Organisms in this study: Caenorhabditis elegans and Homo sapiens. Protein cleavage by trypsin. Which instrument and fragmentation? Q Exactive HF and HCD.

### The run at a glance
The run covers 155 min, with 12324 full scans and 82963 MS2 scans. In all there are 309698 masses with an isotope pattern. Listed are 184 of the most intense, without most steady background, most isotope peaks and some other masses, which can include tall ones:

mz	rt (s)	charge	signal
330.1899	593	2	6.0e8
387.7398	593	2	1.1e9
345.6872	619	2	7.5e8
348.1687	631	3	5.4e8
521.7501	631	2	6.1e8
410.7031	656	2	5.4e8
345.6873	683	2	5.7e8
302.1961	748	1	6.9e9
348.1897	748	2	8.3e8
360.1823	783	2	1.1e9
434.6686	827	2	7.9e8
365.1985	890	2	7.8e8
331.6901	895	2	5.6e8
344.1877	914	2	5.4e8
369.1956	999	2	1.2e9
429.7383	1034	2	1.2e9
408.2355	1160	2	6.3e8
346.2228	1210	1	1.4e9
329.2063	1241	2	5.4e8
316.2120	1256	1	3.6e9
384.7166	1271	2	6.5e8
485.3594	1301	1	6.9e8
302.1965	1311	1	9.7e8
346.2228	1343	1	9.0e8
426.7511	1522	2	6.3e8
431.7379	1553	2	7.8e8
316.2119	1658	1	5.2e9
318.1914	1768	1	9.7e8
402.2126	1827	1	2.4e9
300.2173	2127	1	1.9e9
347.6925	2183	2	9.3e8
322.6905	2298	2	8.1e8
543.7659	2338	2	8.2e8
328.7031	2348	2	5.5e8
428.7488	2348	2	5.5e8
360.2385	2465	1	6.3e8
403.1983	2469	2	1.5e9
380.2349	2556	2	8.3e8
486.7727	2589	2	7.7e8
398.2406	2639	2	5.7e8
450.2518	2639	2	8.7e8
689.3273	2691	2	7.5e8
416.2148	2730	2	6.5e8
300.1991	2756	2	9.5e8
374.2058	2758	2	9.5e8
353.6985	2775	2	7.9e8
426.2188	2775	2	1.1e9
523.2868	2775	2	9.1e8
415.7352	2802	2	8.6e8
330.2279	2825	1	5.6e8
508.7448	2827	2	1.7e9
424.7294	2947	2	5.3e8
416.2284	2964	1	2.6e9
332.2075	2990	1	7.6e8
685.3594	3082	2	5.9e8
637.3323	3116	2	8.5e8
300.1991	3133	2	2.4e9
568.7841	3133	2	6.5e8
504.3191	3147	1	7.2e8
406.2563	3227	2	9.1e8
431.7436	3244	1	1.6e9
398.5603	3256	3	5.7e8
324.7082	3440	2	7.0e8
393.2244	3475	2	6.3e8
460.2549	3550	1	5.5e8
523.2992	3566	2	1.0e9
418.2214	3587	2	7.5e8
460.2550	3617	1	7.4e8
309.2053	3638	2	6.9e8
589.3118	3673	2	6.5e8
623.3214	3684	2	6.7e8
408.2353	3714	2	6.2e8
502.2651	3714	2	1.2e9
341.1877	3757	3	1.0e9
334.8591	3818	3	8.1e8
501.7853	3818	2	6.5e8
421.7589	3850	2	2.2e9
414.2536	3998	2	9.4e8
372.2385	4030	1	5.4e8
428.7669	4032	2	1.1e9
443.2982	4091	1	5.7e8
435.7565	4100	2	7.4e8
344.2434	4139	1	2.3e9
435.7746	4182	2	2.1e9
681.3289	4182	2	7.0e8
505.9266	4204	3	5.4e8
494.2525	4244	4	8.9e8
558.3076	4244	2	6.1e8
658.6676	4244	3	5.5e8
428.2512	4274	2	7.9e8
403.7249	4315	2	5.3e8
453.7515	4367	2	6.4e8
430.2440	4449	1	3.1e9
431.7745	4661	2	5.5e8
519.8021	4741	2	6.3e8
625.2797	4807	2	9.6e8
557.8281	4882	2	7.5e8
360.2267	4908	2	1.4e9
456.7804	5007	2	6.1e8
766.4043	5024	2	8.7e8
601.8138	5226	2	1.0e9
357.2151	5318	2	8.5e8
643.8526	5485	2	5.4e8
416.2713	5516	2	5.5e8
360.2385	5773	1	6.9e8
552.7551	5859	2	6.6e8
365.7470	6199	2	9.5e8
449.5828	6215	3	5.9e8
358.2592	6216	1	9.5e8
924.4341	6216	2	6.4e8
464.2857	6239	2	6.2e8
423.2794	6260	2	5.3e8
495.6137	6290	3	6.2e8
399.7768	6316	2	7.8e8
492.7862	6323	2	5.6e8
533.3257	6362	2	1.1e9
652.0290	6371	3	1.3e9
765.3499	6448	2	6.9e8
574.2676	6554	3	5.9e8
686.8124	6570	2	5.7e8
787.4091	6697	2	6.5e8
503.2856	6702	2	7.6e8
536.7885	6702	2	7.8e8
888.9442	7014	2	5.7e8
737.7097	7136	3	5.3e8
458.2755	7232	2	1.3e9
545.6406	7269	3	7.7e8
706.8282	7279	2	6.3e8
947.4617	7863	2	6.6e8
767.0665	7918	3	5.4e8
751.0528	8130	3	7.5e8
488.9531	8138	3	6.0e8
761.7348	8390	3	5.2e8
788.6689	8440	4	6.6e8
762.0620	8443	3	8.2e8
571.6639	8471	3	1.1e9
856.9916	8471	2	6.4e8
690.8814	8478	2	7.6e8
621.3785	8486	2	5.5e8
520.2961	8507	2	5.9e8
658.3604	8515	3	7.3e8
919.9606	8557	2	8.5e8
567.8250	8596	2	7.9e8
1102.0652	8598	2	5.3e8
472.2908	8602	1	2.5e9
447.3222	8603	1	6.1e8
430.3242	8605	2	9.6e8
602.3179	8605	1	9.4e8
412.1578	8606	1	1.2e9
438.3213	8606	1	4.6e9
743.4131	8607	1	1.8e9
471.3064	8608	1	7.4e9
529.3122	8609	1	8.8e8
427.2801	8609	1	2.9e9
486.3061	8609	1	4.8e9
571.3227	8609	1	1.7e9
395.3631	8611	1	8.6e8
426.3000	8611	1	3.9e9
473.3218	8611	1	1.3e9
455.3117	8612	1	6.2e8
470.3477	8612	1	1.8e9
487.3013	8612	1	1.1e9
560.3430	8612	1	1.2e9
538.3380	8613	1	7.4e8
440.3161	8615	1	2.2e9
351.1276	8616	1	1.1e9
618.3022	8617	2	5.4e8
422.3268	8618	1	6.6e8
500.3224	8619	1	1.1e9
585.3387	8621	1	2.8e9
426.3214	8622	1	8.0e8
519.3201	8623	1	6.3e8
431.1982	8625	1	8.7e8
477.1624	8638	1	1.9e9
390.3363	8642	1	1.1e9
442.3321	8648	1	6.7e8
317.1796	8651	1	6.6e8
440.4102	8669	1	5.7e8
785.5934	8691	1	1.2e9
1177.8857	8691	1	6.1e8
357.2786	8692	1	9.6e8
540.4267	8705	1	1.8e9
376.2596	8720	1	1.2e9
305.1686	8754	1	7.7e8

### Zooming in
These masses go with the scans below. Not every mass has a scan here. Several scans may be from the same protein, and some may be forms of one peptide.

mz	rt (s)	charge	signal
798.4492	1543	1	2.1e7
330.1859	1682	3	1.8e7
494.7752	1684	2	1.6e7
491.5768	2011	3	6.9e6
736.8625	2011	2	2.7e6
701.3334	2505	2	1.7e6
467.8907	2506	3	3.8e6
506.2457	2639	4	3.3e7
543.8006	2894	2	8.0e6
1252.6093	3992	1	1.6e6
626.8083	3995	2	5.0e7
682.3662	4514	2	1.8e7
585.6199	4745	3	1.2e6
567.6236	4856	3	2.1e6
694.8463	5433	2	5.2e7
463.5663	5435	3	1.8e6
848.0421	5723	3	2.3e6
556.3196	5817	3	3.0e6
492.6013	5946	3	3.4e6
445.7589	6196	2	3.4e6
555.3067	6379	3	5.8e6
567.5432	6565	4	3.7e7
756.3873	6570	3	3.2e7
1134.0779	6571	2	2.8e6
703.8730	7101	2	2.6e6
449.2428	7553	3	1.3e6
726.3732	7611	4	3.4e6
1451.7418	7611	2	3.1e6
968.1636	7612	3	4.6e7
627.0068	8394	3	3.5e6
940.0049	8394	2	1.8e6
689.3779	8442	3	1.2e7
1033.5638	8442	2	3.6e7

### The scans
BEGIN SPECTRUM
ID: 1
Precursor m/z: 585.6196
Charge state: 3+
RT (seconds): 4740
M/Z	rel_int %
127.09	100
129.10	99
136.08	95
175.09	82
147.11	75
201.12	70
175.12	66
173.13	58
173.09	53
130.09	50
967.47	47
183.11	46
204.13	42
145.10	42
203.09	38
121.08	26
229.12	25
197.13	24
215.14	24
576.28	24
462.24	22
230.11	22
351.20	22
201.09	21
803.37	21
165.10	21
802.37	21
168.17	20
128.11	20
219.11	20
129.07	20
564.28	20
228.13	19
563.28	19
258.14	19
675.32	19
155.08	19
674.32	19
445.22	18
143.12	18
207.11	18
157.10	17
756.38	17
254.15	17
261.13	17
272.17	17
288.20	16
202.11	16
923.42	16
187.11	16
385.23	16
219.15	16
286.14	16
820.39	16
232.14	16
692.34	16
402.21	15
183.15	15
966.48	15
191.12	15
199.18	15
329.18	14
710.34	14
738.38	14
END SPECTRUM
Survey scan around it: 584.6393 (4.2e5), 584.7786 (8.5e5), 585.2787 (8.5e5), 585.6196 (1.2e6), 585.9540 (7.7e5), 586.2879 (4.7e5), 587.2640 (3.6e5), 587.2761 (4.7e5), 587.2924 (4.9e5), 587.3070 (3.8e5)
Match: VTAGVEAEM[Oxidation]HVTYFGK
How sure: 0.80
Protein: Protein F37C4.5 (F37C4.5, O44400), if the peptide is right
Labelled peaks:
* 147.11 = y1
* 204.13 = y2
* 351.20 = y3
* 201.12 = b2
* 329.18 = b4
* 129.10 = y1-H2O
* 130.09 = y1-NH3
* 187.11 = y2-NH3
* 183.11 = b2-H2O
* 254.15 = b3-H2O
* 173.13 = a2
* 564.28 = parent-CH4SO+++
* 228.13 = int(AGV)
* 230.11 = int(TAG)
* 136.08 = immonium Y

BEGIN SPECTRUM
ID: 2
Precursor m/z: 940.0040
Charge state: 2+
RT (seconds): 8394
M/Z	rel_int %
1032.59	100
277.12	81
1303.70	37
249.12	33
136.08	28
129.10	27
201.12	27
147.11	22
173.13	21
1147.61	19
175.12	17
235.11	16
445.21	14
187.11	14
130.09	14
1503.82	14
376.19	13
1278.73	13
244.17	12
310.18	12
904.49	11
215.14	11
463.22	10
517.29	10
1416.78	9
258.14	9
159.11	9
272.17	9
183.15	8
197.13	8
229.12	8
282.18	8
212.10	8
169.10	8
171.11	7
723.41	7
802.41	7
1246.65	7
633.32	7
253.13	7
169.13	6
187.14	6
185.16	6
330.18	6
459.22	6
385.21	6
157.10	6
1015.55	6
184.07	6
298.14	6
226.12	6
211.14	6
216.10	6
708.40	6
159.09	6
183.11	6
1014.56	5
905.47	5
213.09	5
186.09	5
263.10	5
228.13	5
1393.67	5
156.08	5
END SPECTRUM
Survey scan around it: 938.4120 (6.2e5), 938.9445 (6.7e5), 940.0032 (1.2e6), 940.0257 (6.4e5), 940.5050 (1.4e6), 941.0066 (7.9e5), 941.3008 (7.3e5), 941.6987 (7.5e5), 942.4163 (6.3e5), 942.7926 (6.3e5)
Match: FEVSLGVDPNIRIEYK
How sure: 0.99
Protein: Protein F37C4.5 (F37C4.5, O44400)
Labelled peaks:
* 147.11 = y1
* 310.18 = y2
* 708.40 = y5
* 1032.59 = y8
* 1147.61 = y9
* 1303.70 = y11
* 1416.78 = y12
* 1503.82 = y13
* 277.12 = b2
* 376.19 = b3
* 463.22 = b4
* 633.32 = b6
* 129.10 = y1-H2O
* 130.09 = y1-NH3
* 1014.56 = y8-H2O
* 1015.55 = y8-NH3
* 445.21 = b4-H2O
* 249.12 = a2
* 157.10 = int(GV)
* 159.11 = int(VS-CO)
* 169.10 = int(VS-H2O)
* 171.11 = int(LG)
* 173.13 = int(SL-CO)
* 183.11 = int(SL-H2O)
* 187.11 = int(VS)
* 201.12 = int(SL)
* 212.10 = int(PN)
* 213.09 = int(DP)
* 228.13 = int(NI)
* 229.12 = int(EV)
* 258.14 = int(SLG)
* 385.21 = int(LGVD)
* 723.41 = int(PNIRIE)
* 136.08 = immonium Y

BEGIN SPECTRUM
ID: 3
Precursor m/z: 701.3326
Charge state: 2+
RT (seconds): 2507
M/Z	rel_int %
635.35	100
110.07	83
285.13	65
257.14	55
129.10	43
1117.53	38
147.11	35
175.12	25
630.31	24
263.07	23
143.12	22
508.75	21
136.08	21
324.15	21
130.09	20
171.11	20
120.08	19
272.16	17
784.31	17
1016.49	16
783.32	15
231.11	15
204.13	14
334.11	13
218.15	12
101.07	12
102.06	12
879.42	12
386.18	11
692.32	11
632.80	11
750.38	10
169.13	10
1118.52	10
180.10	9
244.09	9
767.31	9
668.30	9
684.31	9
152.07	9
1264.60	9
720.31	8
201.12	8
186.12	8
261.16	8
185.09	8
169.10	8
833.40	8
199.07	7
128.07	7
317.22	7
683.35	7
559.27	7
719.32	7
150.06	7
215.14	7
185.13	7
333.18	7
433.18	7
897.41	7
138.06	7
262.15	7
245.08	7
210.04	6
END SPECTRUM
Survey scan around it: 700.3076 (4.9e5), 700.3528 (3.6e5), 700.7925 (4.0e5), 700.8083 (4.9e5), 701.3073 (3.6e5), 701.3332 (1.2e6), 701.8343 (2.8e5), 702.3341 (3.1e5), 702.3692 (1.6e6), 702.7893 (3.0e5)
Match: HFTHEDPLYSR
How sure: 0.99
Protein: Eukaryotic translation initiation factor 5B (iffb-1, G5EGT7)
Labelled peaks:
* 175.12 = y1
* 262.15 = y2
* 635.35 = y5
* 750.38 = y6
* 879.42 = y7
* 1016.49 = y8
* 508.75 = y8++
* 1117.53 = y9
* 559.27 = y9++
* 1264.60 = y10
* 632.80 = y10++
* 285.13 = b2
* 386.18 = b3
* 767.31 = b6
* 257.14 = a2
* 692.32 = parent-H2O++
* 245.08 = int(ED)
* 102.06 = immonium E
* 110.07 = immonium H
* 120.08 = immonium F
* 136.08 = immonium Y

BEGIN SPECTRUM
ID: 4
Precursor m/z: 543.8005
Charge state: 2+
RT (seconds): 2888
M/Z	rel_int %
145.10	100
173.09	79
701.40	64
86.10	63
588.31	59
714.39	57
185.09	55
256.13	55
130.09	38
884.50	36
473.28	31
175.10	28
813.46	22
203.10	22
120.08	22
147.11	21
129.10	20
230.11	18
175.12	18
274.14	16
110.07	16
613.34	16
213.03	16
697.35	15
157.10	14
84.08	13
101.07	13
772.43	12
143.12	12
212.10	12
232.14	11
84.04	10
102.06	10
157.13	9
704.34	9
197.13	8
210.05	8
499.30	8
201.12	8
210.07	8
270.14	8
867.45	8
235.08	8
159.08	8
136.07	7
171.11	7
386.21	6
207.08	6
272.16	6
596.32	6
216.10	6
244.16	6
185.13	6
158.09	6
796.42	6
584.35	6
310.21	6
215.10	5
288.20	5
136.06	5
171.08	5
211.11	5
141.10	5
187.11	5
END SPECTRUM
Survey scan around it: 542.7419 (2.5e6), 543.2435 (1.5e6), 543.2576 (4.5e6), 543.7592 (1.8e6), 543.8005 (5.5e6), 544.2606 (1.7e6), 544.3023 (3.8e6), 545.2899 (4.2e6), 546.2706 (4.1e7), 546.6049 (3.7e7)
Match: TTAVTNLRPN
How sure: 0.99
Protein: Protein F37C4.5 (F37C4.5, O44400)
Labelled peaks:
* 230.11 = y2
* 386.21 = y3
* 499.30 = y4
* 613.34 = y5
* 714.39 = y6
* 813.46 = y7
* 884.50 = y8
* 203.10 = b2
* 274.14 = b3
* 588.31 = b6
* 701.40 = b7
* 212.10 = y2-H2O
* 596.32 = y5-NH3
* 697.35 = y6-NH3
* 796.42 = y7-NH3
* 867.45 = y8-NH3
* 185.09 = b2-H2O
* 256.13 = b3-H2O
* 175.10 = a2
* 143.12 = int(AV-CO)
* 145.10 = int(TA-CO)
* 171.11 = int(AV)
* 173.09 = int(TA)
* 201.12 = int(VT)
* 216.10 = int(TN)
* 272.16 = int(TAV)
* 86.10 = immonium L/I

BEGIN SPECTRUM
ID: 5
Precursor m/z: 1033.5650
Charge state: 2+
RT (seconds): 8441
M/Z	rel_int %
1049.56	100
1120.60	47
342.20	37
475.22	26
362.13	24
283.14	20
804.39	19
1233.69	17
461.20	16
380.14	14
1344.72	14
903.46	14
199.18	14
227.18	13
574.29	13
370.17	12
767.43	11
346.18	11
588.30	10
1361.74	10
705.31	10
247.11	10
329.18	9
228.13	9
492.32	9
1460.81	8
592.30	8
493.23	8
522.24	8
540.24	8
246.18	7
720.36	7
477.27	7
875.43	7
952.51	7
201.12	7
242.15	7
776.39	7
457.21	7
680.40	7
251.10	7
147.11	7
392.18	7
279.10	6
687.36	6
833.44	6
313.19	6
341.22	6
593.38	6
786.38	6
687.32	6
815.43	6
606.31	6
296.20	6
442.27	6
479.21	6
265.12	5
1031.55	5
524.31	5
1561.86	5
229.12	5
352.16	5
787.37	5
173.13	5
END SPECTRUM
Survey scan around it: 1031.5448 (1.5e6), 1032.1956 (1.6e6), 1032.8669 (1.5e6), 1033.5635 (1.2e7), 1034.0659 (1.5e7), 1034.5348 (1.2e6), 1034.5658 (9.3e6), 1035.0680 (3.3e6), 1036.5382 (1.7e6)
Match: ILDYTVQLAPGQSSTFVVK
How sure: 0.99
Protein: Protein F37C4.5 (F37C4.5, O44400)
Labelled peaks:
* 147.11 = y1
* 246.18 = y2
* 492.32 = y4
* 680.40 = y6
* 767.43 = y7
* 952.51 = y9
* 1049.56 = y10
* 1120.60 = y11
* 1233.69 = y12
* 1361.74 = y13
* 1460.81 = y14
* 1561.86 = y15
* 227.18 = b2
* 342.20 = b3
* 606.31 = b5
* 833.44 = b7
* 1031.55 = y10-H2O
* 1344.72 = y13-NH3
* 588.30 = b5-H2O
* 815.43 = b7-H2O
* 199.18 = a2
* 173.13 = int(TV-CO)
* 201.12 = int(TV)
* 228.13 = int(VQ)
* 229.12 = int(LD)
* 242.15 = int(QL)
* 247.11 = int(YT-H2O)
* 251.10 = int(DY-CO)
* 265.12 = int(YT)
* 279.10 = int(DY)
* 283.14 = int(PGQ)
* 313.19 = int(QLA)
* 329.18 = int(TVQ)
* 341.22 = int(VQL)
* 362.13 = int(DYT-H2O)
* 370.17 = int(PGQS)
* 380.14 = int(DYT)
* 392.18 = int(LDY)
* 442.27 = int(TVQL)
* 457.21 = int(PGQSS)
* 479.21 = int(DYTV)
* 493.23 = int(LDYT)

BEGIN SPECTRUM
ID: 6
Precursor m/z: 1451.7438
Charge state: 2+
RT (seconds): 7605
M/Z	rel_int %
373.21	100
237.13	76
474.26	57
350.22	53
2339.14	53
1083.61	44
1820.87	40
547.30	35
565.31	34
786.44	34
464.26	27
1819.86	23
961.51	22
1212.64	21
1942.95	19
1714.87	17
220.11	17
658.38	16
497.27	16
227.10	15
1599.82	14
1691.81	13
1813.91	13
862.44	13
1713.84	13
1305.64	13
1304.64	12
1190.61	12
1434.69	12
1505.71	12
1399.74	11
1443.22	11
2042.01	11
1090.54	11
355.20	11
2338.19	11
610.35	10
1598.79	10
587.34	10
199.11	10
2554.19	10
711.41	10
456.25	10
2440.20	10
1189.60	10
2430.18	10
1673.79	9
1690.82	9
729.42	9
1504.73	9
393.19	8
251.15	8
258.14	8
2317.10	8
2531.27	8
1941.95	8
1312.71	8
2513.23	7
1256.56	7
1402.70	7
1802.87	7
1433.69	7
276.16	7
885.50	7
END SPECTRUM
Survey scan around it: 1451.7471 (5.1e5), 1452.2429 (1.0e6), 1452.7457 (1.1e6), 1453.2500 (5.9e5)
Match: VHLNTPEAVEVDEASVEPTVGAAITPEK
How sure: 0.99
Protein: Protein F37C4.5 (F37C4.5, O44400)
Labelled peaks:
* 276.16 = y2
* 373.21 = y3
* 474.26 = y4
* 587.34 = y5
* 658.38 = y6
* 729.42 = y7
* 786.44 = y8
* 885.50 = y9
* 1083.61 = y11
* 1212.64 = y12
* 1713.84 = y17
* 1941.95 = y19
* 2338.19 = y23
* 237.13 = b2
* 350.22 = b3
* 464.26 = b4
* 565.31 = b5
* 862.44 = b8
* 961.51 = b9
* 1090.54 = b10
* 1304.64 = b12
* 1433.69 = b13
* 1504.73 = b14
* 1690.82 = b16
* 1819.86 = b17
* 258.14 = y2-H2O
* 355.20 = y3-H2O
* 456.25 = y4-H2O
* 711.41 = y7-H2O
* 547.30 = b5-H2O
* 1673.79 = b16-NH3
* 1802.87 = b17-NH3
* 2513.23 = b25-NH3
* 1305.64 = b26-NH3++
* 1443.22 = parent-NH3++
* 199.11 = int(TP)
* 227.10 = int(PE)
* 251.15 = int(HL)
* 497.27 = int(PTVGAA)
* 1434.69 = b13 isotope
* 1691.81 = b16 isotope
* 1820.87 = b17 isotope

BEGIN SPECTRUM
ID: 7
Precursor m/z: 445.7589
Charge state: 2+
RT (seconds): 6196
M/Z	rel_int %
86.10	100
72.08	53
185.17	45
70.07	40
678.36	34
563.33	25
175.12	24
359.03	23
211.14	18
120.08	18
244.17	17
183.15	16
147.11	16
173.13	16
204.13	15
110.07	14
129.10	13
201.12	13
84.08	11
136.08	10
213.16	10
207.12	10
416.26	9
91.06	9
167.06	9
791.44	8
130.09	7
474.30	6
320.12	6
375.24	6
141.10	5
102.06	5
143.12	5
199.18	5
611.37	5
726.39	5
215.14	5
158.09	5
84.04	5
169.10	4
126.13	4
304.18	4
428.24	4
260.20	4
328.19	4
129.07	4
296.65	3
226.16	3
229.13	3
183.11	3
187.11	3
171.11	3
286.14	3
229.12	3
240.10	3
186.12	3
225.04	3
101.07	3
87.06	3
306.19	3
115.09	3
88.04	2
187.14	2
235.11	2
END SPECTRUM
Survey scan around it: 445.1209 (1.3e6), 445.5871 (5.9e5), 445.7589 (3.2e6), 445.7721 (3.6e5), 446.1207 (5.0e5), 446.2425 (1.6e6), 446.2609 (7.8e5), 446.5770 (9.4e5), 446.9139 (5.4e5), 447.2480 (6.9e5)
Match: VLDFGLAR
How sure: 0.95
Protein: GLH-binding kinase 1 (kgb-1, O44408) (or a close relative)
Labelled peaks:
* 175.12 = y1
* 416.26 = y4
* 563.33 = y5
* 678.36 = y6
* 791.44 = y7
* 213.16 = b2
* 328.19 = b3
* 158.09 = y1-NH3
* 229.13 = y2-NH3
* 185.17 = a2
* 143.12 = int(GL-CO)
* 171.11 = int(GL)
* 201.12 = int(LD-CO)
* 229.12 = int(LD)
* 320.12 = int(DFG)
* 72.08 = immonium V
* 86.10 = immonium L/I
* 88.04 = immonium D
* 120.08 = immonium F

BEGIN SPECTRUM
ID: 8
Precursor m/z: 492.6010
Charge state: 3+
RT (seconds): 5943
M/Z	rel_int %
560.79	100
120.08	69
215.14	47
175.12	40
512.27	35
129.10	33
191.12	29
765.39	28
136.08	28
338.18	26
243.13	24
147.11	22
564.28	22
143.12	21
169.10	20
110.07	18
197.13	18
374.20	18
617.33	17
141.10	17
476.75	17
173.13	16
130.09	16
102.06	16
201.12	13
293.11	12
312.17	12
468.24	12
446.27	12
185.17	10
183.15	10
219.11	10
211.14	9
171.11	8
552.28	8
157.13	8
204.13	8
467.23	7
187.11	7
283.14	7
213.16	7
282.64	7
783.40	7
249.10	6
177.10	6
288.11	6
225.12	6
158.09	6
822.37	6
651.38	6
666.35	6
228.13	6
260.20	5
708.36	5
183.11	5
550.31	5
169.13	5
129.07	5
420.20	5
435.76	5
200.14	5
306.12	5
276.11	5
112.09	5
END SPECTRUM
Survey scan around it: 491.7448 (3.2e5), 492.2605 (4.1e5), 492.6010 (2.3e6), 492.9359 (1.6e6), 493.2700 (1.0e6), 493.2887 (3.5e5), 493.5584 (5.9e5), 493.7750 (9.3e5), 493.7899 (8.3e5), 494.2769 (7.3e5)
Match: ELLPALTDREYR
How sure: 0.99
Protein: Proteasome component Ecm29 N-terminal domain-containing protein (ecps-1, Q18983)
Labelled peaks:
* 175.12 = y1
* 338.18 = y2
* 467.23 = y3
* 312.17 = y4++
* 420.20 = y6++
* 476.75 = y7++
* 512.27 = y8++
* 560.79 = y9++
* 374.20 = y9+++
* 617.33 = y10++
* 243.13 = b2
* 158.09 = y1-NH3
* 822.37 = y6-NH3
* 552.28 = y9-NH3++
* 225.12 = b2-H2O
* 102.06 = a1
* 215.14 = a2
* 141.10 = int(PA-CO)
* 169.10 = int(PA)
* 183.15 = int(LP-CO)
* 211.14 = int(LP)
* 112.09 = immonium R-NH3
* 136.08 = immonium Y

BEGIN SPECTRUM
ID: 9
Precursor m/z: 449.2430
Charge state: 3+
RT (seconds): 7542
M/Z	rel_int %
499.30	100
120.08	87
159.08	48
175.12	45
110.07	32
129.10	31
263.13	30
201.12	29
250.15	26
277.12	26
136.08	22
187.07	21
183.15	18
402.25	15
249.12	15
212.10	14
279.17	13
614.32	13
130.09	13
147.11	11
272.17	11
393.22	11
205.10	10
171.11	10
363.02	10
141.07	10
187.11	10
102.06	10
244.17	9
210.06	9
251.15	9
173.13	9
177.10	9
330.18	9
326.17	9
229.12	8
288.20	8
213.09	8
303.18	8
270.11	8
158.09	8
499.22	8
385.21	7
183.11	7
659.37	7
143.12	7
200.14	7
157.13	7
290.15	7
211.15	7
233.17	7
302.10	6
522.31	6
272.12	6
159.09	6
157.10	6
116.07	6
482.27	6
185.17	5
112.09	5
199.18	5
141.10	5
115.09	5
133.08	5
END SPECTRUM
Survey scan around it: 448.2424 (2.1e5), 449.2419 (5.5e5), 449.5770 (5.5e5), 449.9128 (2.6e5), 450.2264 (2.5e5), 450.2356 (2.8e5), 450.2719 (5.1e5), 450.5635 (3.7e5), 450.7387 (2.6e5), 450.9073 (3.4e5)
Relative to scan 2, the neutral mass is about 533.29 Da lighter. Recurring here: scan 2's b2. Moved by the same mass: that scan's y8 to 499.30 (y4 here), y9 to 614.32 (y5 here).
Match: FEVSLGVDPNIR
How sure: 0.99
Protein: Protein F37C4.5 (F37C4.5, O44400)
Labelled peaks:
* 175.12 = y1
* 288.20 = y2
* 402.25 = y3
* 499.30 = y4
* 250.15 = y4++
* 614.32 = y5
* 277.12 = b2
* 158.09 = y1-NH3
* 482.27 = y4-NH3
* 249.12 = a2
* 272.12 = int(GVD)
* 102.06 = immonium E
* 112.09 = immonium R-NH3
* 120.08 = immonium F

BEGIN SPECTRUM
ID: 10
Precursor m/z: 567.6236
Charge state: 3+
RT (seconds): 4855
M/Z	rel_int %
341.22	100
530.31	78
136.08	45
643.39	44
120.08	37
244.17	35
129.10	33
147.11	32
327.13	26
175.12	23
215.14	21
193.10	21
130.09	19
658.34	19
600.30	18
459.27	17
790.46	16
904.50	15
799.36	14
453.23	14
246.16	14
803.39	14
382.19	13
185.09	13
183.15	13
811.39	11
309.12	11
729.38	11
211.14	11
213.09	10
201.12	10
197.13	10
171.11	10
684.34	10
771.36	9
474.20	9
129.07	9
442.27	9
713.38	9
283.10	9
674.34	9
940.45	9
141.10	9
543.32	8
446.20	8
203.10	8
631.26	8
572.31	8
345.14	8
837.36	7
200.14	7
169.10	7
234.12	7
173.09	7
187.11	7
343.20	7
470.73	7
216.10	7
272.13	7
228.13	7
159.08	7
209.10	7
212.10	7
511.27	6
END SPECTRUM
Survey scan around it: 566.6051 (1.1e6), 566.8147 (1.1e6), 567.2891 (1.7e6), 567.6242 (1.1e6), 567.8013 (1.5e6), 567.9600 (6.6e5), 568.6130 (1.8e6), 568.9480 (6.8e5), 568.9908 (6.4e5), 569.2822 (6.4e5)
Match: LMHAFLGSNADTTPPK isolated at M+1
How sure: 0.99
Protein: Proteasome component Ecm29 N-terminal domain-containing protein (ecps-1, Q18983)
Labelled peaks:
* 147.11 = y1
* 244.17 = y2
* 341.22 = y3
* 171.11 = y3++
* 442.27 = y4
* 543.32 = y5
* 658.34 = y6
* 729.38 = y7
* 382.19 = b3
* 453.23 = b4
* 600.30 = b5
* 713.38 = b6
* 129.10 = y1-H2O
* 130.09 = y1-NH3
* 572.31 = a5
* 120.08 = immonium F

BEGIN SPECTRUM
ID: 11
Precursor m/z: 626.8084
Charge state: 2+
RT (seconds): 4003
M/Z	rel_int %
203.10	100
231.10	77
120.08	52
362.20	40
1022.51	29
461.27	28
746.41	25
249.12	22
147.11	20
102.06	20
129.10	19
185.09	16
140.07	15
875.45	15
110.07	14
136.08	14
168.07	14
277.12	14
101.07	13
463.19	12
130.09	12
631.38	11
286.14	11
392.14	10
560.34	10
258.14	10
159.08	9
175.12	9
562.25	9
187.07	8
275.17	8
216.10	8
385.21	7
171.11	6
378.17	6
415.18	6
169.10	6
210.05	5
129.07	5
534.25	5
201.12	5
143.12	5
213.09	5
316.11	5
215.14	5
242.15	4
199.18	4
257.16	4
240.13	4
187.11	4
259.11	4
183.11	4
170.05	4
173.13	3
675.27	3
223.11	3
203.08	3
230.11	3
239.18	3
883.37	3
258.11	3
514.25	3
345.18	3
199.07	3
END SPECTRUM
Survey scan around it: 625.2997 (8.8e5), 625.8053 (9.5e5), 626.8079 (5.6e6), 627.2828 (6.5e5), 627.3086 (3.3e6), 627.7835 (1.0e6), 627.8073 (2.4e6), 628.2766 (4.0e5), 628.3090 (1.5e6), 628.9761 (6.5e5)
Match: TEFEDAVVSQK
How sure: 0.99
Protein: Protein F37C4.5 (F37C4.5, O44400)
Labelled peaks:
* 147.11 = y1
* 275.17 = y2
* 362.20 = y3
* 461.27 = y4
* 560.34 = y5
* 631.38 = y6
* 746.41 = y7
* 875.45 = y8
* 1022.51 = y9
* 231.10 = b2
* 378.17 = b3
* 129.10 = y1-H2O
* 130.09 = y1-NH3
* 257.16 = y2-H2O
* 258.14 = y2-NH3
* 345.18 = y3-NH3
* 213.09 = b2-H2O
* 675.27 = b6-H2O
* 203.10 = a2
* 143.12 = int(AV-CO)
* 159.08 = int(DA-CO)
* 169.10 = int(VS-H2O)
* 171.11 = int(AV)
* 187.07 = int(DA)
* 187.11 = int(VS)
* 216.10 = int(SQ)
* 249.12 = int(EF-CO)
* 259.11 = int(EF-H2O)
* 277.12 = int(EF)
* 286.14 = int(DAV)
* 316.11 = int(EDA)
* 392.14 = int(FED)
* 415.18 = int(EDAV)
* 101.07 = immonium Q
* 102.06 = immonium E
* 120.08 = immonium F

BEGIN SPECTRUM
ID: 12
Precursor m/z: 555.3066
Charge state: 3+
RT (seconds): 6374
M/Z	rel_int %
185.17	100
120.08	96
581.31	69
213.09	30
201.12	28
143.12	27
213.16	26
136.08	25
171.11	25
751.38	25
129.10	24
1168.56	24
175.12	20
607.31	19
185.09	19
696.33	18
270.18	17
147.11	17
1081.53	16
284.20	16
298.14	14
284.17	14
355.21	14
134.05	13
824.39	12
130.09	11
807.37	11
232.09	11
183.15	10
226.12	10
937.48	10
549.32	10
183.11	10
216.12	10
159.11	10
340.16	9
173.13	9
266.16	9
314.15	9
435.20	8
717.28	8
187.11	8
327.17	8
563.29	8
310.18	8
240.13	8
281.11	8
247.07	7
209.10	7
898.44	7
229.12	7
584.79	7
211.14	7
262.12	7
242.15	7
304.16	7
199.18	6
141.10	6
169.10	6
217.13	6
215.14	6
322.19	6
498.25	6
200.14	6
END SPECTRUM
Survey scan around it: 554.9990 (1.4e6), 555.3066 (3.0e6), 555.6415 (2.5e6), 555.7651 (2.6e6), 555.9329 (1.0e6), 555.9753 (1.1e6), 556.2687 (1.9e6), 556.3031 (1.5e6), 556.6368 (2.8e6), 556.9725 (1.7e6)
Match: VIGLLSGSLQDPEAHK
How sure: 0.99
Protein: Proteasome component Ecm29 N-terminal domain-containing protein (ecps-1, Q18983)
Labelled peaks:
* 147.11 = y1
* 355.21 = y3
* 581.31 = y5
* 696.33 = y6
* 824.39 = y7
* 937.48 = y8
* 1081.53 = y10
* 1168.56 = y11
* 584.79 = y11++
* 213.16 = b2
* 270.18 = b3
* 129.10 = y1-H2O
* 130.09 = y1-NH3
* 266.16 = y2-H2O
* 563.29 = y5-H2O
* 340.16 = y6-NH3++
* 807.37 = y7-NH3
* 185.17 = a2
* 232.09 = int(SGS)
* 298.14 = int(PEA)
* 435.20 = int(PEAH)

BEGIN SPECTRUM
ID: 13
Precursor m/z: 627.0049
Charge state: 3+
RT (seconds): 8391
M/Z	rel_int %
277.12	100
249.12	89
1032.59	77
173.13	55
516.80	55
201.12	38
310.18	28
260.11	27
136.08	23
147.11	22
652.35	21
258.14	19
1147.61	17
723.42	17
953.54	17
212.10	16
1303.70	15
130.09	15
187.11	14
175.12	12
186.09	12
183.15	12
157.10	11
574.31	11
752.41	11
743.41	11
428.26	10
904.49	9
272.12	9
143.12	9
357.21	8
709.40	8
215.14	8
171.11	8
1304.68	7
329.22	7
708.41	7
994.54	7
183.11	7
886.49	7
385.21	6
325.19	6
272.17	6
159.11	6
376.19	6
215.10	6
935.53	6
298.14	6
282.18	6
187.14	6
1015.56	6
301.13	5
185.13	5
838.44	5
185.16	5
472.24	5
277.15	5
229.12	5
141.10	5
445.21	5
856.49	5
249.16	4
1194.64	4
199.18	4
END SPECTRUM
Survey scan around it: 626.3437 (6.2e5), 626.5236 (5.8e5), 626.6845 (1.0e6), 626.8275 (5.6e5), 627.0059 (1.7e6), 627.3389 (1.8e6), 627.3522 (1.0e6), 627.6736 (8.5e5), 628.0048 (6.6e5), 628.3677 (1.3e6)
Same neutral mass as scan 2, in a different charge state and at about the same time. Shared peaks include scan 2's b2, b3, y1, y2, y5, y8, y9 and y11.
Match: FEVSLGVDPNIRIEYK
How sure: 0.99
Protein: Protein F37C4.5 (F37C4.5, O44400)
Labelled peaks:
* 147.11 = y1
* 310.18 = y2
* 708.41 = y5
* 935.53 = y7
* 1032.59 = y8
* 516.80 = y8++
* 1147.61 = y9
* 574.31 = y9++
* 1303.70 = y11
* 652.35 = y11++
* 752.41 = y13++
* 277.12 = b2
* 376.19 = b3
* 130.09 = y1-NH3
* 1015.56 = y8-NH3
* 743.41 = y13-H2O++
* 445.21 = b4-H2O
* 249.12 = a2
* 143.12 = int(LG-CO)
* 157.10 = int(GV)
* 159.11 = int(VS-CO)
* 171.11 = int(LG)
* 173.13 = int(SL-CO)
* 183.11 = int(SL-H2O)
* 187.11 = int(VS)
* 201.12 = int(SL)
* 212.10 = int(PN)
* 215.10 = int(VD)
* 229.12 = int(EV)
* 258.14 = int(SLG)
* 272.12 = int(GVD)
* 325.19 = int(PNI)
* 357.21 = int(VSLG)
* 385.21 = int(LGVD)
* 723.42 = int(PNIRIE)
* 136.08 = immonium Y

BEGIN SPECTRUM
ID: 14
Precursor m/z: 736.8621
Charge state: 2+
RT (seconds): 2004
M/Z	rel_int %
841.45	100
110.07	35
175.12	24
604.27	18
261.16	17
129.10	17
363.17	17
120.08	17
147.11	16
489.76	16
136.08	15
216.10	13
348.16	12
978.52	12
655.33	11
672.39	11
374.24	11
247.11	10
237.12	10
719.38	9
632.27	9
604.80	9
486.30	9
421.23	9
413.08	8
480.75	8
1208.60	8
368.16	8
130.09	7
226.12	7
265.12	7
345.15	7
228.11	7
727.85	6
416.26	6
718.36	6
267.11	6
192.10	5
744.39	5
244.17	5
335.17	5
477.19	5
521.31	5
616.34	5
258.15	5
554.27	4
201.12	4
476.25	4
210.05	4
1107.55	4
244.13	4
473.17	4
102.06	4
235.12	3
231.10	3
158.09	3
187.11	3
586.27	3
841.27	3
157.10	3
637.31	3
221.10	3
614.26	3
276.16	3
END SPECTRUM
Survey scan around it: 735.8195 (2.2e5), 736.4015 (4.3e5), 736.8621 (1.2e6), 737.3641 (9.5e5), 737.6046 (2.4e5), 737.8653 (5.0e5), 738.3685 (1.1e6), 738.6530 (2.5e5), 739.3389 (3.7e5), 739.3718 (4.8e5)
Match: YTTEHPQAEQIR
How sure: 0.99
Protein: Protein F37C4.5 (F37C4.5, O44400)
Labelled peaks:
* 175.12 = y1
* 416.26 = y3
* 616.34 = y5
* 744.39 = y6
* 841.45 = y7
* 421.23 = y7++
* 978.52 = y8
* 489.76 = y8++
* 1107.55 = y9
* 1208.60 = y10
* 604.80 = y10++
* 655.33 = y11++
* 265.12 = b2
* 632.27 = b5
* 158.09 = y1-NH3
* 480.75 = y8-H2O++
* 247.11 = b2-H2O
* 348.16 = b3-H2O
* 477.19 = b4-H2O
* 614.26 = b5-H2O
* 237.12 = a2
* 604.27 = a5
* 727.85 = parent-H2O++
* 226.12 = int(PQ)
* 231.10 = int(TE)
* 235.12 = int(HP)
* 267.11 = int(EH)
* 368.16 = int(TEH)
* 102.06 = immonium E
* 110.07 = immonium H
* 136.08 = immonium Y

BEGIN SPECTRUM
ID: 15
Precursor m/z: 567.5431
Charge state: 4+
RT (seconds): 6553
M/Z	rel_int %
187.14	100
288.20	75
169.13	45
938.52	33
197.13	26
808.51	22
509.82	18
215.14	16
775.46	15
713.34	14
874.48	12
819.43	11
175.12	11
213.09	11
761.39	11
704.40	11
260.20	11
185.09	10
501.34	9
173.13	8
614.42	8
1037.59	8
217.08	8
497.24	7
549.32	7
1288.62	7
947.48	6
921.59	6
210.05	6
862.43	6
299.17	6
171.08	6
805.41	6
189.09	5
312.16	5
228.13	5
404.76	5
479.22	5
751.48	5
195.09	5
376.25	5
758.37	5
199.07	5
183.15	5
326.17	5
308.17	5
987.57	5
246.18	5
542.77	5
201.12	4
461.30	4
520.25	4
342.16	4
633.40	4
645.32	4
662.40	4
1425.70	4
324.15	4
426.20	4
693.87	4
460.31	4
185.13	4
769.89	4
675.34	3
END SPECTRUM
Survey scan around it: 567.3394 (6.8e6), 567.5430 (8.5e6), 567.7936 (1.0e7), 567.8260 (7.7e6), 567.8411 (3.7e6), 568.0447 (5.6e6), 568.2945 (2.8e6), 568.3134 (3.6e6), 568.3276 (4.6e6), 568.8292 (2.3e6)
Match: TIESLNALHGFHQDTTVDLR
How sure: 0.99
Protein: Protein F37C4.5 (F37C4.5, O44400)
Labelled peaks:
* 175.12 = y1
* 288.20 = y2
* 704.40 = y6
* 819.43 = y7
* 947.48 = y8
* 542.77 = y9++
* 1288.62 = y11
* 1425.70 = y12
* 713.34 = y12++
* 769.89 = y13++
* 805.41 = y14++
* 862.43 = y15++
* 215.14 = b2
* 197.13 = b2-H2O
* 326.17 = b3-H2O
* 187.14 = a2
* 173.13 = int(SL-CO)
* 185.13 = int(AL)
* 189.09 = int(ES-CO)
* 195.09 = int(HG)
* 199.07 = int(ES-H2O)
* 201.12 = int(SL)
* 217.08 = int(ES)
* 228.13 = int(LN)
* 299.17 = int(LNA)
* 342.16 = int(HGF)
* 479.22 = int(HGFH)

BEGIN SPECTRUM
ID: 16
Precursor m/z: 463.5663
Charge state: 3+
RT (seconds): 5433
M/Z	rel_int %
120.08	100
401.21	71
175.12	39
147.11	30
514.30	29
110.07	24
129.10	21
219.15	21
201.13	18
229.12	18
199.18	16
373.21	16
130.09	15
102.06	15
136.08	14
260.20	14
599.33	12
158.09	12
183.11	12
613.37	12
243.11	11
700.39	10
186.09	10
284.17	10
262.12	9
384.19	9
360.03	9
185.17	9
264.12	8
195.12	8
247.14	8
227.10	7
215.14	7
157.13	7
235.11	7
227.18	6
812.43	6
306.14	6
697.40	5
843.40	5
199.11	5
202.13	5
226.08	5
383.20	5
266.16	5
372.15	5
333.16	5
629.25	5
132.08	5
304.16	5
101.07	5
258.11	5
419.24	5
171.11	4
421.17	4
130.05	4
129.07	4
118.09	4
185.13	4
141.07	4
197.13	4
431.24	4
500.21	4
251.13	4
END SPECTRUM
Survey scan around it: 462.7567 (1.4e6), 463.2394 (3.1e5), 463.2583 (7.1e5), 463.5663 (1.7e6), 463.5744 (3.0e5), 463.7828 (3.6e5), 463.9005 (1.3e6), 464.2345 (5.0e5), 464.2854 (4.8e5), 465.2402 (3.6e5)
Match: NQEGAEFVIPER
How sure: 0.99
Protein: Protein F37C4.5 (F37C4.5, O44400)
Labelled peaks:
* 175.12 = y1
* 304.16 = y2
* 401.21 = y3
* 514.30 = y4
* 613.37 = y5
* 243.11 = b2
* 372.15 = b3
* 500.21 = b5
* 629.25 = b6
* 158.09 = y1-NH3
* 383.20 = y3-H2O
* 384.19 = y3-NH3
* 226.08 = b2-NH3
* 129.07 = int(GA)
* 199.11 = int(PE-CO)
* 219.15 = int(FV-CO)
* 227.10 = int(PE)
* 247.14 = int(FV)
* 258.11 = int(QE)
* 101.07 = immonium Q
* 102.06 = immonium E
* 120.08 = immonium F

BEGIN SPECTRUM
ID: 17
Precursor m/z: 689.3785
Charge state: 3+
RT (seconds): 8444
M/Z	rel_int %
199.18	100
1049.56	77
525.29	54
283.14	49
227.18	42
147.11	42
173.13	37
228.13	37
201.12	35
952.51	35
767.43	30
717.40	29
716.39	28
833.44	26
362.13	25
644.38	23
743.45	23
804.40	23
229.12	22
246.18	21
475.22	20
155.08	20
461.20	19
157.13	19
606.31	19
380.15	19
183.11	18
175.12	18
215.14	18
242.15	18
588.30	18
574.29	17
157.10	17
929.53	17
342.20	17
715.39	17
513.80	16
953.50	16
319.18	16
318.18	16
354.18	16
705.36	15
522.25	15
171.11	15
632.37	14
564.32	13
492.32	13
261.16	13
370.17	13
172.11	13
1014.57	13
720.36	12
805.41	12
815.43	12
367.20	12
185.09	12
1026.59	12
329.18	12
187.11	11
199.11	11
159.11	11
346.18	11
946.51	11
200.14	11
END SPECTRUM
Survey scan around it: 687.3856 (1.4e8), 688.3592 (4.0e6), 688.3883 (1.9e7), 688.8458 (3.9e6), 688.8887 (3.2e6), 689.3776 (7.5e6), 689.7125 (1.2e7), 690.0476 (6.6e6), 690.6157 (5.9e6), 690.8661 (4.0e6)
Same neutral mass as scan 5, in a different charge state and at about the same time. The peaks in common include scan 5's b5, b7, y1, y2, y4, y7, y9 and y10.
Match: ILDYTVQLAPGQSSTFVVK
How sure: 0.99
Protein: Protein F37C4.5 (F37C4.5, O44400)
Labelled peaks:
* 147.11 = y1
* 246.18 = y2
* 173.13 = y3++
* 492.32 = y4
* 767.43 = y7
* 952.51 = y9
* 1049.56 = y10
* 525.29 = y10++
* 227.18 = b2
* 342.20 = b3
* 606.31 = b5
* 833.44 = b7
* 588.30 = b5-H2O
* 815.43 = b7-H2O
* 199.18 = a2
* 283.14 = int(PGQ)
* 329.18 = int(TVQ)
* 354.18 = int(APGQ)
* 362.13 = int(DYT-H2O)
* 370.17 = int(PGQS)
* 380.15 = int(DYT)

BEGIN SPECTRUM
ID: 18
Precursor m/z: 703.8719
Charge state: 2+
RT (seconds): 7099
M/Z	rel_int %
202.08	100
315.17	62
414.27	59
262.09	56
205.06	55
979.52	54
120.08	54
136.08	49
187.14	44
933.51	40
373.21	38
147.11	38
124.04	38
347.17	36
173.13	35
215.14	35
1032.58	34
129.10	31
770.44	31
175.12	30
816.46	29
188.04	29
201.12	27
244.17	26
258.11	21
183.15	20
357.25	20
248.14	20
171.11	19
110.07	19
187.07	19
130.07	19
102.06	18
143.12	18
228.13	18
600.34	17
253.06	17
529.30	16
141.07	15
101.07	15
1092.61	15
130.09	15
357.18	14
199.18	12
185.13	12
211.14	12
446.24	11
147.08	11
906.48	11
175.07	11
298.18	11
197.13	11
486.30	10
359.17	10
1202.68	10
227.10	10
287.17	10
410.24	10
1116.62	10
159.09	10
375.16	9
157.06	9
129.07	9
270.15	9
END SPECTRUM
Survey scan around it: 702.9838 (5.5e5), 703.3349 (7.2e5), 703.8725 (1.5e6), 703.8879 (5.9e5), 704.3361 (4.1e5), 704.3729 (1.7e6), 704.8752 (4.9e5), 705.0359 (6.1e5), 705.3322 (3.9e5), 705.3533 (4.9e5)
Match: GM[Oxidation]GIVYGLADGPLK
How sure: 0.99
Protein: Proteasome component Ecm29 N-terminal domain-containing protein (ecps-1, Q18983)
Labelled peaks:
* 147.11 = y1
* 357.25 = y3
* 414.27 = y4
* 529.30 = y5
* 600.34 = y6
* 770.44 = y8
* 933.51 = y9
* 1032.58 = y10
* 1202.68 = y12
* 205.06 = b2
* 262.09 = b3
* 129.10 = y1-H2O
* 130.09 = y1-NH3
* 141.07 = b2-CH4SO
* 410.24 = b5-CH4SO
* 357.18 = int(GLAD)
* 136.08 = immonium Y

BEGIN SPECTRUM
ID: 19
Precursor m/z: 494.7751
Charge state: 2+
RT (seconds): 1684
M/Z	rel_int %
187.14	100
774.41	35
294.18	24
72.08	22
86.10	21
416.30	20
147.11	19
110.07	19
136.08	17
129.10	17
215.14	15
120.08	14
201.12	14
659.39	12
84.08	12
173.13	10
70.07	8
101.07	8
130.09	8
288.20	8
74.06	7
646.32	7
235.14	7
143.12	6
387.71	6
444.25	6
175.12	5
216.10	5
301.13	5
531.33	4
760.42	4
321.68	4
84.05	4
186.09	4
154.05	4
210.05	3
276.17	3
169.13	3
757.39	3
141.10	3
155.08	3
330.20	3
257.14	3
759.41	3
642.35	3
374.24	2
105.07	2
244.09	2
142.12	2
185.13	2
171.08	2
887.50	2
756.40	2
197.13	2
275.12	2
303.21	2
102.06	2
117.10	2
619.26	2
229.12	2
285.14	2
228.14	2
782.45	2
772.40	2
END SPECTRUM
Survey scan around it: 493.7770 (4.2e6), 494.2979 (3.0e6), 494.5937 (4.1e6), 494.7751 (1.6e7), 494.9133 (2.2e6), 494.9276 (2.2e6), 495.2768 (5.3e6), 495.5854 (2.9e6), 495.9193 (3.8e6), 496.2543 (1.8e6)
Match: TLDQDLRK
How sure: 0.99
Protein: Protein F37C4.5 (F37C4.5, O44400)
Labelled peaks:
* 147.11 = y1
* 303.21 = y2
* 416.30 = y3
* 531.33 = y4
* 659.39 = y5
* 330.20 = y5++
* 774.41 = y6
* 387.71 = y6++
* 887.50 = y7
* 444.25 = y7++
* 215.14 = b2
* 129.10 = y1-H2O
* 130.09 = y1-NH3
* 642.35 = y5-NH3
* 321.68 = y5-NH3++
* 756.40 = y6-H2O
* 757.39 = y6-NH3
* 197.13 = b2-H2O
* 74.06 = a1
* 187.14 = a2
* 201.12 = int(LD-CO)
* 216.10 = int(DQ-CO)
* 229.12 = int(LD)
* 244.09 = int(DQ)
* 84.05 = immonium Q-NH3
* 84.08 = immonium K-NH3
* 86.10 = immonium L/I
* 101.07 = immonium Q

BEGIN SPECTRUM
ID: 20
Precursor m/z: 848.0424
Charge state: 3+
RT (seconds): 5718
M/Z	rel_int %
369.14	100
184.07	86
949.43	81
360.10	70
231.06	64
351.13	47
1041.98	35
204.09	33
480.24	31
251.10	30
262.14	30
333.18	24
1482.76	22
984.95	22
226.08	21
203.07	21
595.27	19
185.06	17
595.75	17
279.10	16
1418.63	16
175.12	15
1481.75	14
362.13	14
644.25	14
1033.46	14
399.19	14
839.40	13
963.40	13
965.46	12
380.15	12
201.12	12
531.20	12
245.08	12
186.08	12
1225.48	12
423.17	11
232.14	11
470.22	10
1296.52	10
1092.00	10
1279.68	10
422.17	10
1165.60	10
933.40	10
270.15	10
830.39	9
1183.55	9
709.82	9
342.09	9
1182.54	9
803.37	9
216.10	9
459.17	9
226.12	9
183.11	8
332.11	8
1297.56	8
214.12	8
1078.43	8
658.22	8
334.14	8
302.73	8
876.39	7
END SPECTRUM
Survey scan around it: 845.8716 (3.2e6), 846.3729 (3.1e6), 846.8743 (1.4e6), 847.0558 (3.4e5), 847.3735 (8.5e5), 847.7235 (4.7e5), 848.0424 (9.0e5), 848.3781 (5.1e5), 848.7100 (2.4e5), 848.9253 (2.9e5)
Match: DDEVNAPASENRYDQEIDFADK isolated at M+1
How sure: 0.90
Protein: GLH-binding kinase 1 (kgb-1, O44408)
Labelled peaks:
* 262.14 = y2
* 333.18 = y3
* 480.24 = y4
* 595.27 = y5
* 965.46 = y8
* 949.43 = y16++
* 984.95 = y17++
* 1041.98 = y18++
* 231.06 = b2
* 360.10 = b3
* 459.17 = b4
* 644.25 = b6
* 1033.46 = y18-NH3++
* 342.09 = b3-H2O
* 203.07 = a2
* 332.11 = a3
* 334.14 = int(DFA)

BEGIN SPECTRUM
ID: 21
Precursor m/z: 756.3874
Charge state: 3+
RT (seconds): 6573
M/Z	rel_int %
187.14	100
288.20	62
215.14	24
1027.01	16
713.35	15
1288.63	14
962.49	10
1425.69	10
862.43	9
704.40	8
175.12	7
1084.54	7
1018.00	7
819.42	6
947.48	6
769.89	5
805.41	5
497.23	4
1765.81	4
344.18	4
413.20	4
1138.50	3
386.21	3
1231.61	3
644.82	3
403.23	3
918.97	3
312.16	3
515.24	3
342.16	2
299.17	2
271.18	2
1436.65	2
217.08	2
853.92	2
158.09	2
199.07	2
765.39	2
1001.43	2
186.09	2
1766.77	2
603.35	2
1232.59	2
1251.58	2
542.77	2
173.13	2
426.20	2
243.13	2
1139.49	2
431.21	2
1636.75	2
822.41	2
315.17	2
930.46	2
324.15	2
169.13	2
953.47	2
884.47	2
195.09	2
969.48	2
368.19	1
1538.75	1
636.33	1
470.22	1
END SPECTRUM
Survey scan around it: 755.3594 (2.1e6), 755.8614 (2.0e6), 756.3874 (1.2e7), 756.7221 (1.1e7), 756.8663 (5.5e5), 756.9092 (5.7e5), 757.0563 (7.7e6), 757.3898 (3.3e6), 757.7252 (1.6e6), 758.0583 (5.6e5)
Same neutral mass as scan 15, in a different charge state and at about the same time. Recurring here: that scan's y8, y9++, y11, y12, y12++, y13++, y14++ and y15++.
Match: TIESLNALHGFHQDTTVDLR
How sure: 0.99
Protein: Protein F37C4.5 (F37C4.5, O44400)
Labelled peaks:
* 175.12 = y1
* 288.20 = y2
* 403.23 = y3
* 603.35 = y5
* 704.40 = y6
* 819.42 = y7
* 947.48 = y8
* 1084.54 = y9
* 542.77 = y9++
* 1231.61 = y10
* 1288.63 = y11
* 644.82 = y11++
* 1425.69 = y12
* 713.35 = y12++
* 769.89 = y13++
* 805.41 = y14++
* 862.43 = y15++
* 918.97 = y16++
* 962.49 = y17++
* 1027.01 = y18++
* 215.14 = b2
* 344.18 = b3
* 431.21 = b4
* 158.09 = y1-NH3
* 271.18 = y2-NH3
* 386.21 = y3-NH3
* 930.46 = y8-NH3
* 853.92 = y15-NH3++
* 953.47 = y17-H2O++
* 1018.00 = y18-H2O++
* 413.20 = b4-H2O
* 187.14 = a2
* 186.09 = int(NA)
* 195.09 = int(HG)
* 199.07 = int(ES-H2O)
* 217.08 = int(ES)
* 243.13 = int(IE)
* 299.17 = int(LNA)
* 315.17 = int(SLN)
* 342.16 = int(HGF)

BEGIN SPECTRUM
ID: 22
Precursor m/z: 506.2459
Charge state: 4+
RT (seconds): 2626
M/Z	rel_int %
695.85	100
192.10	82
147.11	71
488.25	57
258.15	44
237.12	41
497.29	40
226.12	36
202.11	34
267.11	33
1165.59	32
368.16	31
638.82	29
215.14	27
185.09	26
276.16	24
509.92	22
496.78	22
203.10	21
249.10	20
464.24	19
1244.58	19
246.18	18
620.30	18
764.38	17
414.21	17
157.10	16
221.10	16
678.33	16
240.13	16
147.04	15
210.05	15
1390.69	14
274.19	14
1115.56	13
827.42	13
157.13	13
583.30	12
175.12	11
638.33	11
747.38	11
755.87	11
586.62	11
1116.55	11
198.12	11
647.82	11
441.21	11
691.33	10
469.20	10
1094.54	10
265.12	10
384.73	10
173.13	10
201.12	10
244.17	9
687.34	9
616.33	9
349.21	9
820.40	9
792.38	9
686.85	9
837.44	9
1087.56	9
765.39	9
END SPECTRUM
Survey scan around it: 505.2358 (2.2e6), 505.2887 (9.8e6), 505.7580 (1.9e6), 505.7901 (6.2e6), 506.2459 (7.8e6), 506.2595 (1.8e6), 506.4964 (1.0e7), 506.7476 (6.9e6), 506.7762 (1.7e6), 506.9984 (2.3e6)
Against scan 14, the neutral mass is about 549.24 Da heavier. Recurring here: that scan's b2. Moved by the same mass, divided by the ion's charge: scan 14's y5 to 1165.59 (y9 here), y7 to 1390.69 (y11 here), y7++ to 695.85 (y11++ here), y8++ to 764.38 (y12++ here).
Match: YTTEHPQAEQIRYEEK
How sure: 0.99
Protein: Protein F37C4.5 (F37C4.5, O44400)
Labelled peaks:
* 147.11 = y1
* 276.16 = y2
* 203.10 = y3++
* 837.44 = y6
* 1094.54 = y8
* 1165.59 = y9
* 583.30 = y9++
* 1390.69 = y11
* 695.85 = y11++
* 464.24 = y11+++
* 764.38 = y12++
* 509.92 = y12+++
* 586.62 = y14+++
* 620.30 = y15+++
* 265.12 = b2
* 258.15 = y2-H2O
* 638.33 = y10-H2O++
* 638.82 = y10-NH3++
* 686.85 = y11-H2O++
* 687.34 = y11-NH3++
* 755.87 = y12-NH3++
* 237.12 = a2
* 198.12 = int(PQ-CO)
* 226.12 = int(PQ)
* 249.10 = int(EH-H2O)
* 267.11 = int(EH)
* 368.16 = int(TEH)
* 469.20 = int(TTEH)

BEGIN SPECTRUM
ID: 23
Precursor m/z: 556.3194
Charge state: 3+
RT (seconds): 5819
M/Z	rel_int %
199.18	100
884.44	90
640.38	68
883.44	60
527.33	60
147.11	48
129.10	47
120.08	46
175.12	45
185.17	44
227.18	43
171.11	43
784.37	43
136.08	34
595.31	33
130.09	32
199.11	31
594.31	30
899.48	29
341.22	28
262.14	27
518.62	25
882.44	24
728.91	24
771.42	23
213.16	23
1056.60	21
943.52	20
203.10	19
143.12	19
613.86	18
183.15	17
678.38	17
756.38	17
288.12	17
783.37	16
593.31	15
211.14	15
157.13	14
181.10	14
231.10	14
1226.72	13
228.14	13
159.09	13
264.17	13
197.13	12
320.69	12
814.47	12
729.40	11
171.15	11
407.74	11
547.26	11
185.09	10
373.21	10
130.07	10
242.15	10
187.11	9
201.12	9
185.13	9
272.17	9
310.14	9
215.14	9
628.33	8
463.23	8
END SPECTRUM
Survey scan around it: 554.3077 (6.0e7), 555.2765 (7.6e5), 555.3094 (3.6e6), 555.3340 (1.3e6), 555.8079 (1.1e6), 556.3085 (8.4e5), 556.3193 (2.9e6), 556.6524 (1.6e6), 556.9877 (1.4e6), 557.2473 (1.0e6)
Match: IPTEGLIESRPVIDK
How sure: 0.99
Protein: Proteasome component Ecm29 N-terminal domain-containing protein (ecps-1, Q18983)
Labelled peaks:
* 147.11 = y1
* 262.14 = y2
* 814.47 = y7
* 407.74 = y7++
* 943.52 = y8
* 1056.60 = y9
* 1226.72 = y11
* 613.86 = y11++
* 678.38 = y12++
* 728.91 = y13++
* 518.62 = y14+++
* 211.14 = b2
* 129.10 = y1-H2O
* 130.09 = y1-NH3
* 183.15 = a2

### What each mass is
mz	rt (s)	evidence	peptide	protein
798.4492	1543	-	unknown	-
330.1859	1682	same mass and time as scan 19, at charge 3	TLDQDLRK	F37C4.5
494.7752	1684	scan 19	TLDQDLRK	F37C4.5
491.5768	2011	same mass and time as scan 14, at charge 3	YTTEHPQAEQIR	F37C4.5
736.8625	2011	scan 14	YTTEHPQAEQIR	F37C4.5
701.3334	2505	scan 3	HFTHEDPLYSR	iffb-1
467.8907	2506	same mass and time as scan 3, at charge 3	HFTHEDPLYSR	iffb-1
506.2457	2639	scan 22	YTTEHPQAEQIRYEEK	F37C4.5
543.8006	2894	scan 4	TTAVTNLRPN	F37C4.5
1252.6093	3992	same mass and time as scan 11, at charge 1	TEFEDAVVSQK	F37C4.5
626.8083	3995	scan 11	TEFEDAVVSQK	F37C4.5
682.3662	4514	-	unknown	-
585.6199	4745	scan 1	VTAGVEAEM[Oxidation]HVTYFGK (uncertain)	F37C4.5, if the peptide is right
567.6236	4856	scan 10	LMHAFLGSNADTTPPK isolated at M+1	ecps-1
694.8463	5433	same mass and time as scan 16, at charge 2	NQEGAEFVIPER	F37C4.5
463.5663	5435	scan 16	NQEGAEFVIPER	F37C4.5
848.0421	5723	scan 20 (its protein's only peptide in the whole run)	DDEVNAPASENRYDQEIDFADK isolated at M+1	kgb-1 (rests on one peptide)
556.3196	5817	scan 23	IPTEGLIESRPVIDK	ecps-1
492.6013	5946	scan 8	ELLPALTDREYR	ecps-1
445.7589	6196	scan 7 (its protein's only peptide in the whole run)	VLDFGLAR	kgb-1 (or a close relative) (rests on one peptide)
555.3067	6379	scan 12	VIGLLSGSLQDPEAHK	ecps-1
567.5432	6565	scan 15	TIESLNALHGFHQDTTVDLR	F37C4.5
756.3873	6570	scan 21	TIESLNALHGFHQDTTVDLR	F37C4.5
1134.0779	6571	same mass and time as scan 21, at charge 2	TIESLNALHGFHQDTTVDLR	F37C4.5
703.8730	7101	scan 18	GM[Oxidation]GIVYGLADGPLK	ecps-1
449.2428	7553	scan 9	FEVSLGVDPNIR	F37C4.5
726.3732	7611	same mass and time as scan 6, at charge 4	VHLNTPEAVEVDEASVEPTVGAAITPEK	F37C4.5
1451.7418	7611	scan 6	VHLNTPEAVEVDEASVEPTVGAAITPEK	F37C4.5
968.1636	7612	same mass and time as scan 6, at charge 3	VHLNTPEAVEVDEASVEPTVGAAITPEK	F37C4.5
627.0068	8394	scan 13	FEVSLGVDPNIRIEYK	F37C4.5
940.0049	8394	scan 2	FEVSLGVDPNIRIEYK	F37C4.5
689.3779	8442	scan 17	ILDYTVQLAPGQSSTFVVK	F37C4.5
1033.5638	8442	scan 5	ILDYTVQLAPGQSSTFVVK	F37C4.5

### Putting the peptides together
- Scans 2, 4, 5, 6, 9, 11, 13, 14, 15, 16, 17, 19, 21 and 22: 11 peptides of Protein F37C4.5 (F37C4.5, O44400). These scans cover residues 78-89, 143-162, 167-174, 415-441, 464-473 and 493-555 of its 556 residues. Scan 1 may belong here too.
- Scans 7 and 20: 2 peptides of GLH-binding kinase 1 (kgb-1, O44408). These scans cover residues 180-187 and 344-365 of its 390 residues. 1 of the peptides could also come from a close relative.
- Scans 8, 10, 12, 18 and 23: 5 peptides of Proteasome component Ecm29 N-terminal domain-containing protein (ecps-1, Q18983). These scans cover residues 280-310, 827-842, 981-994 and 1140-1151 of its 1810 residues.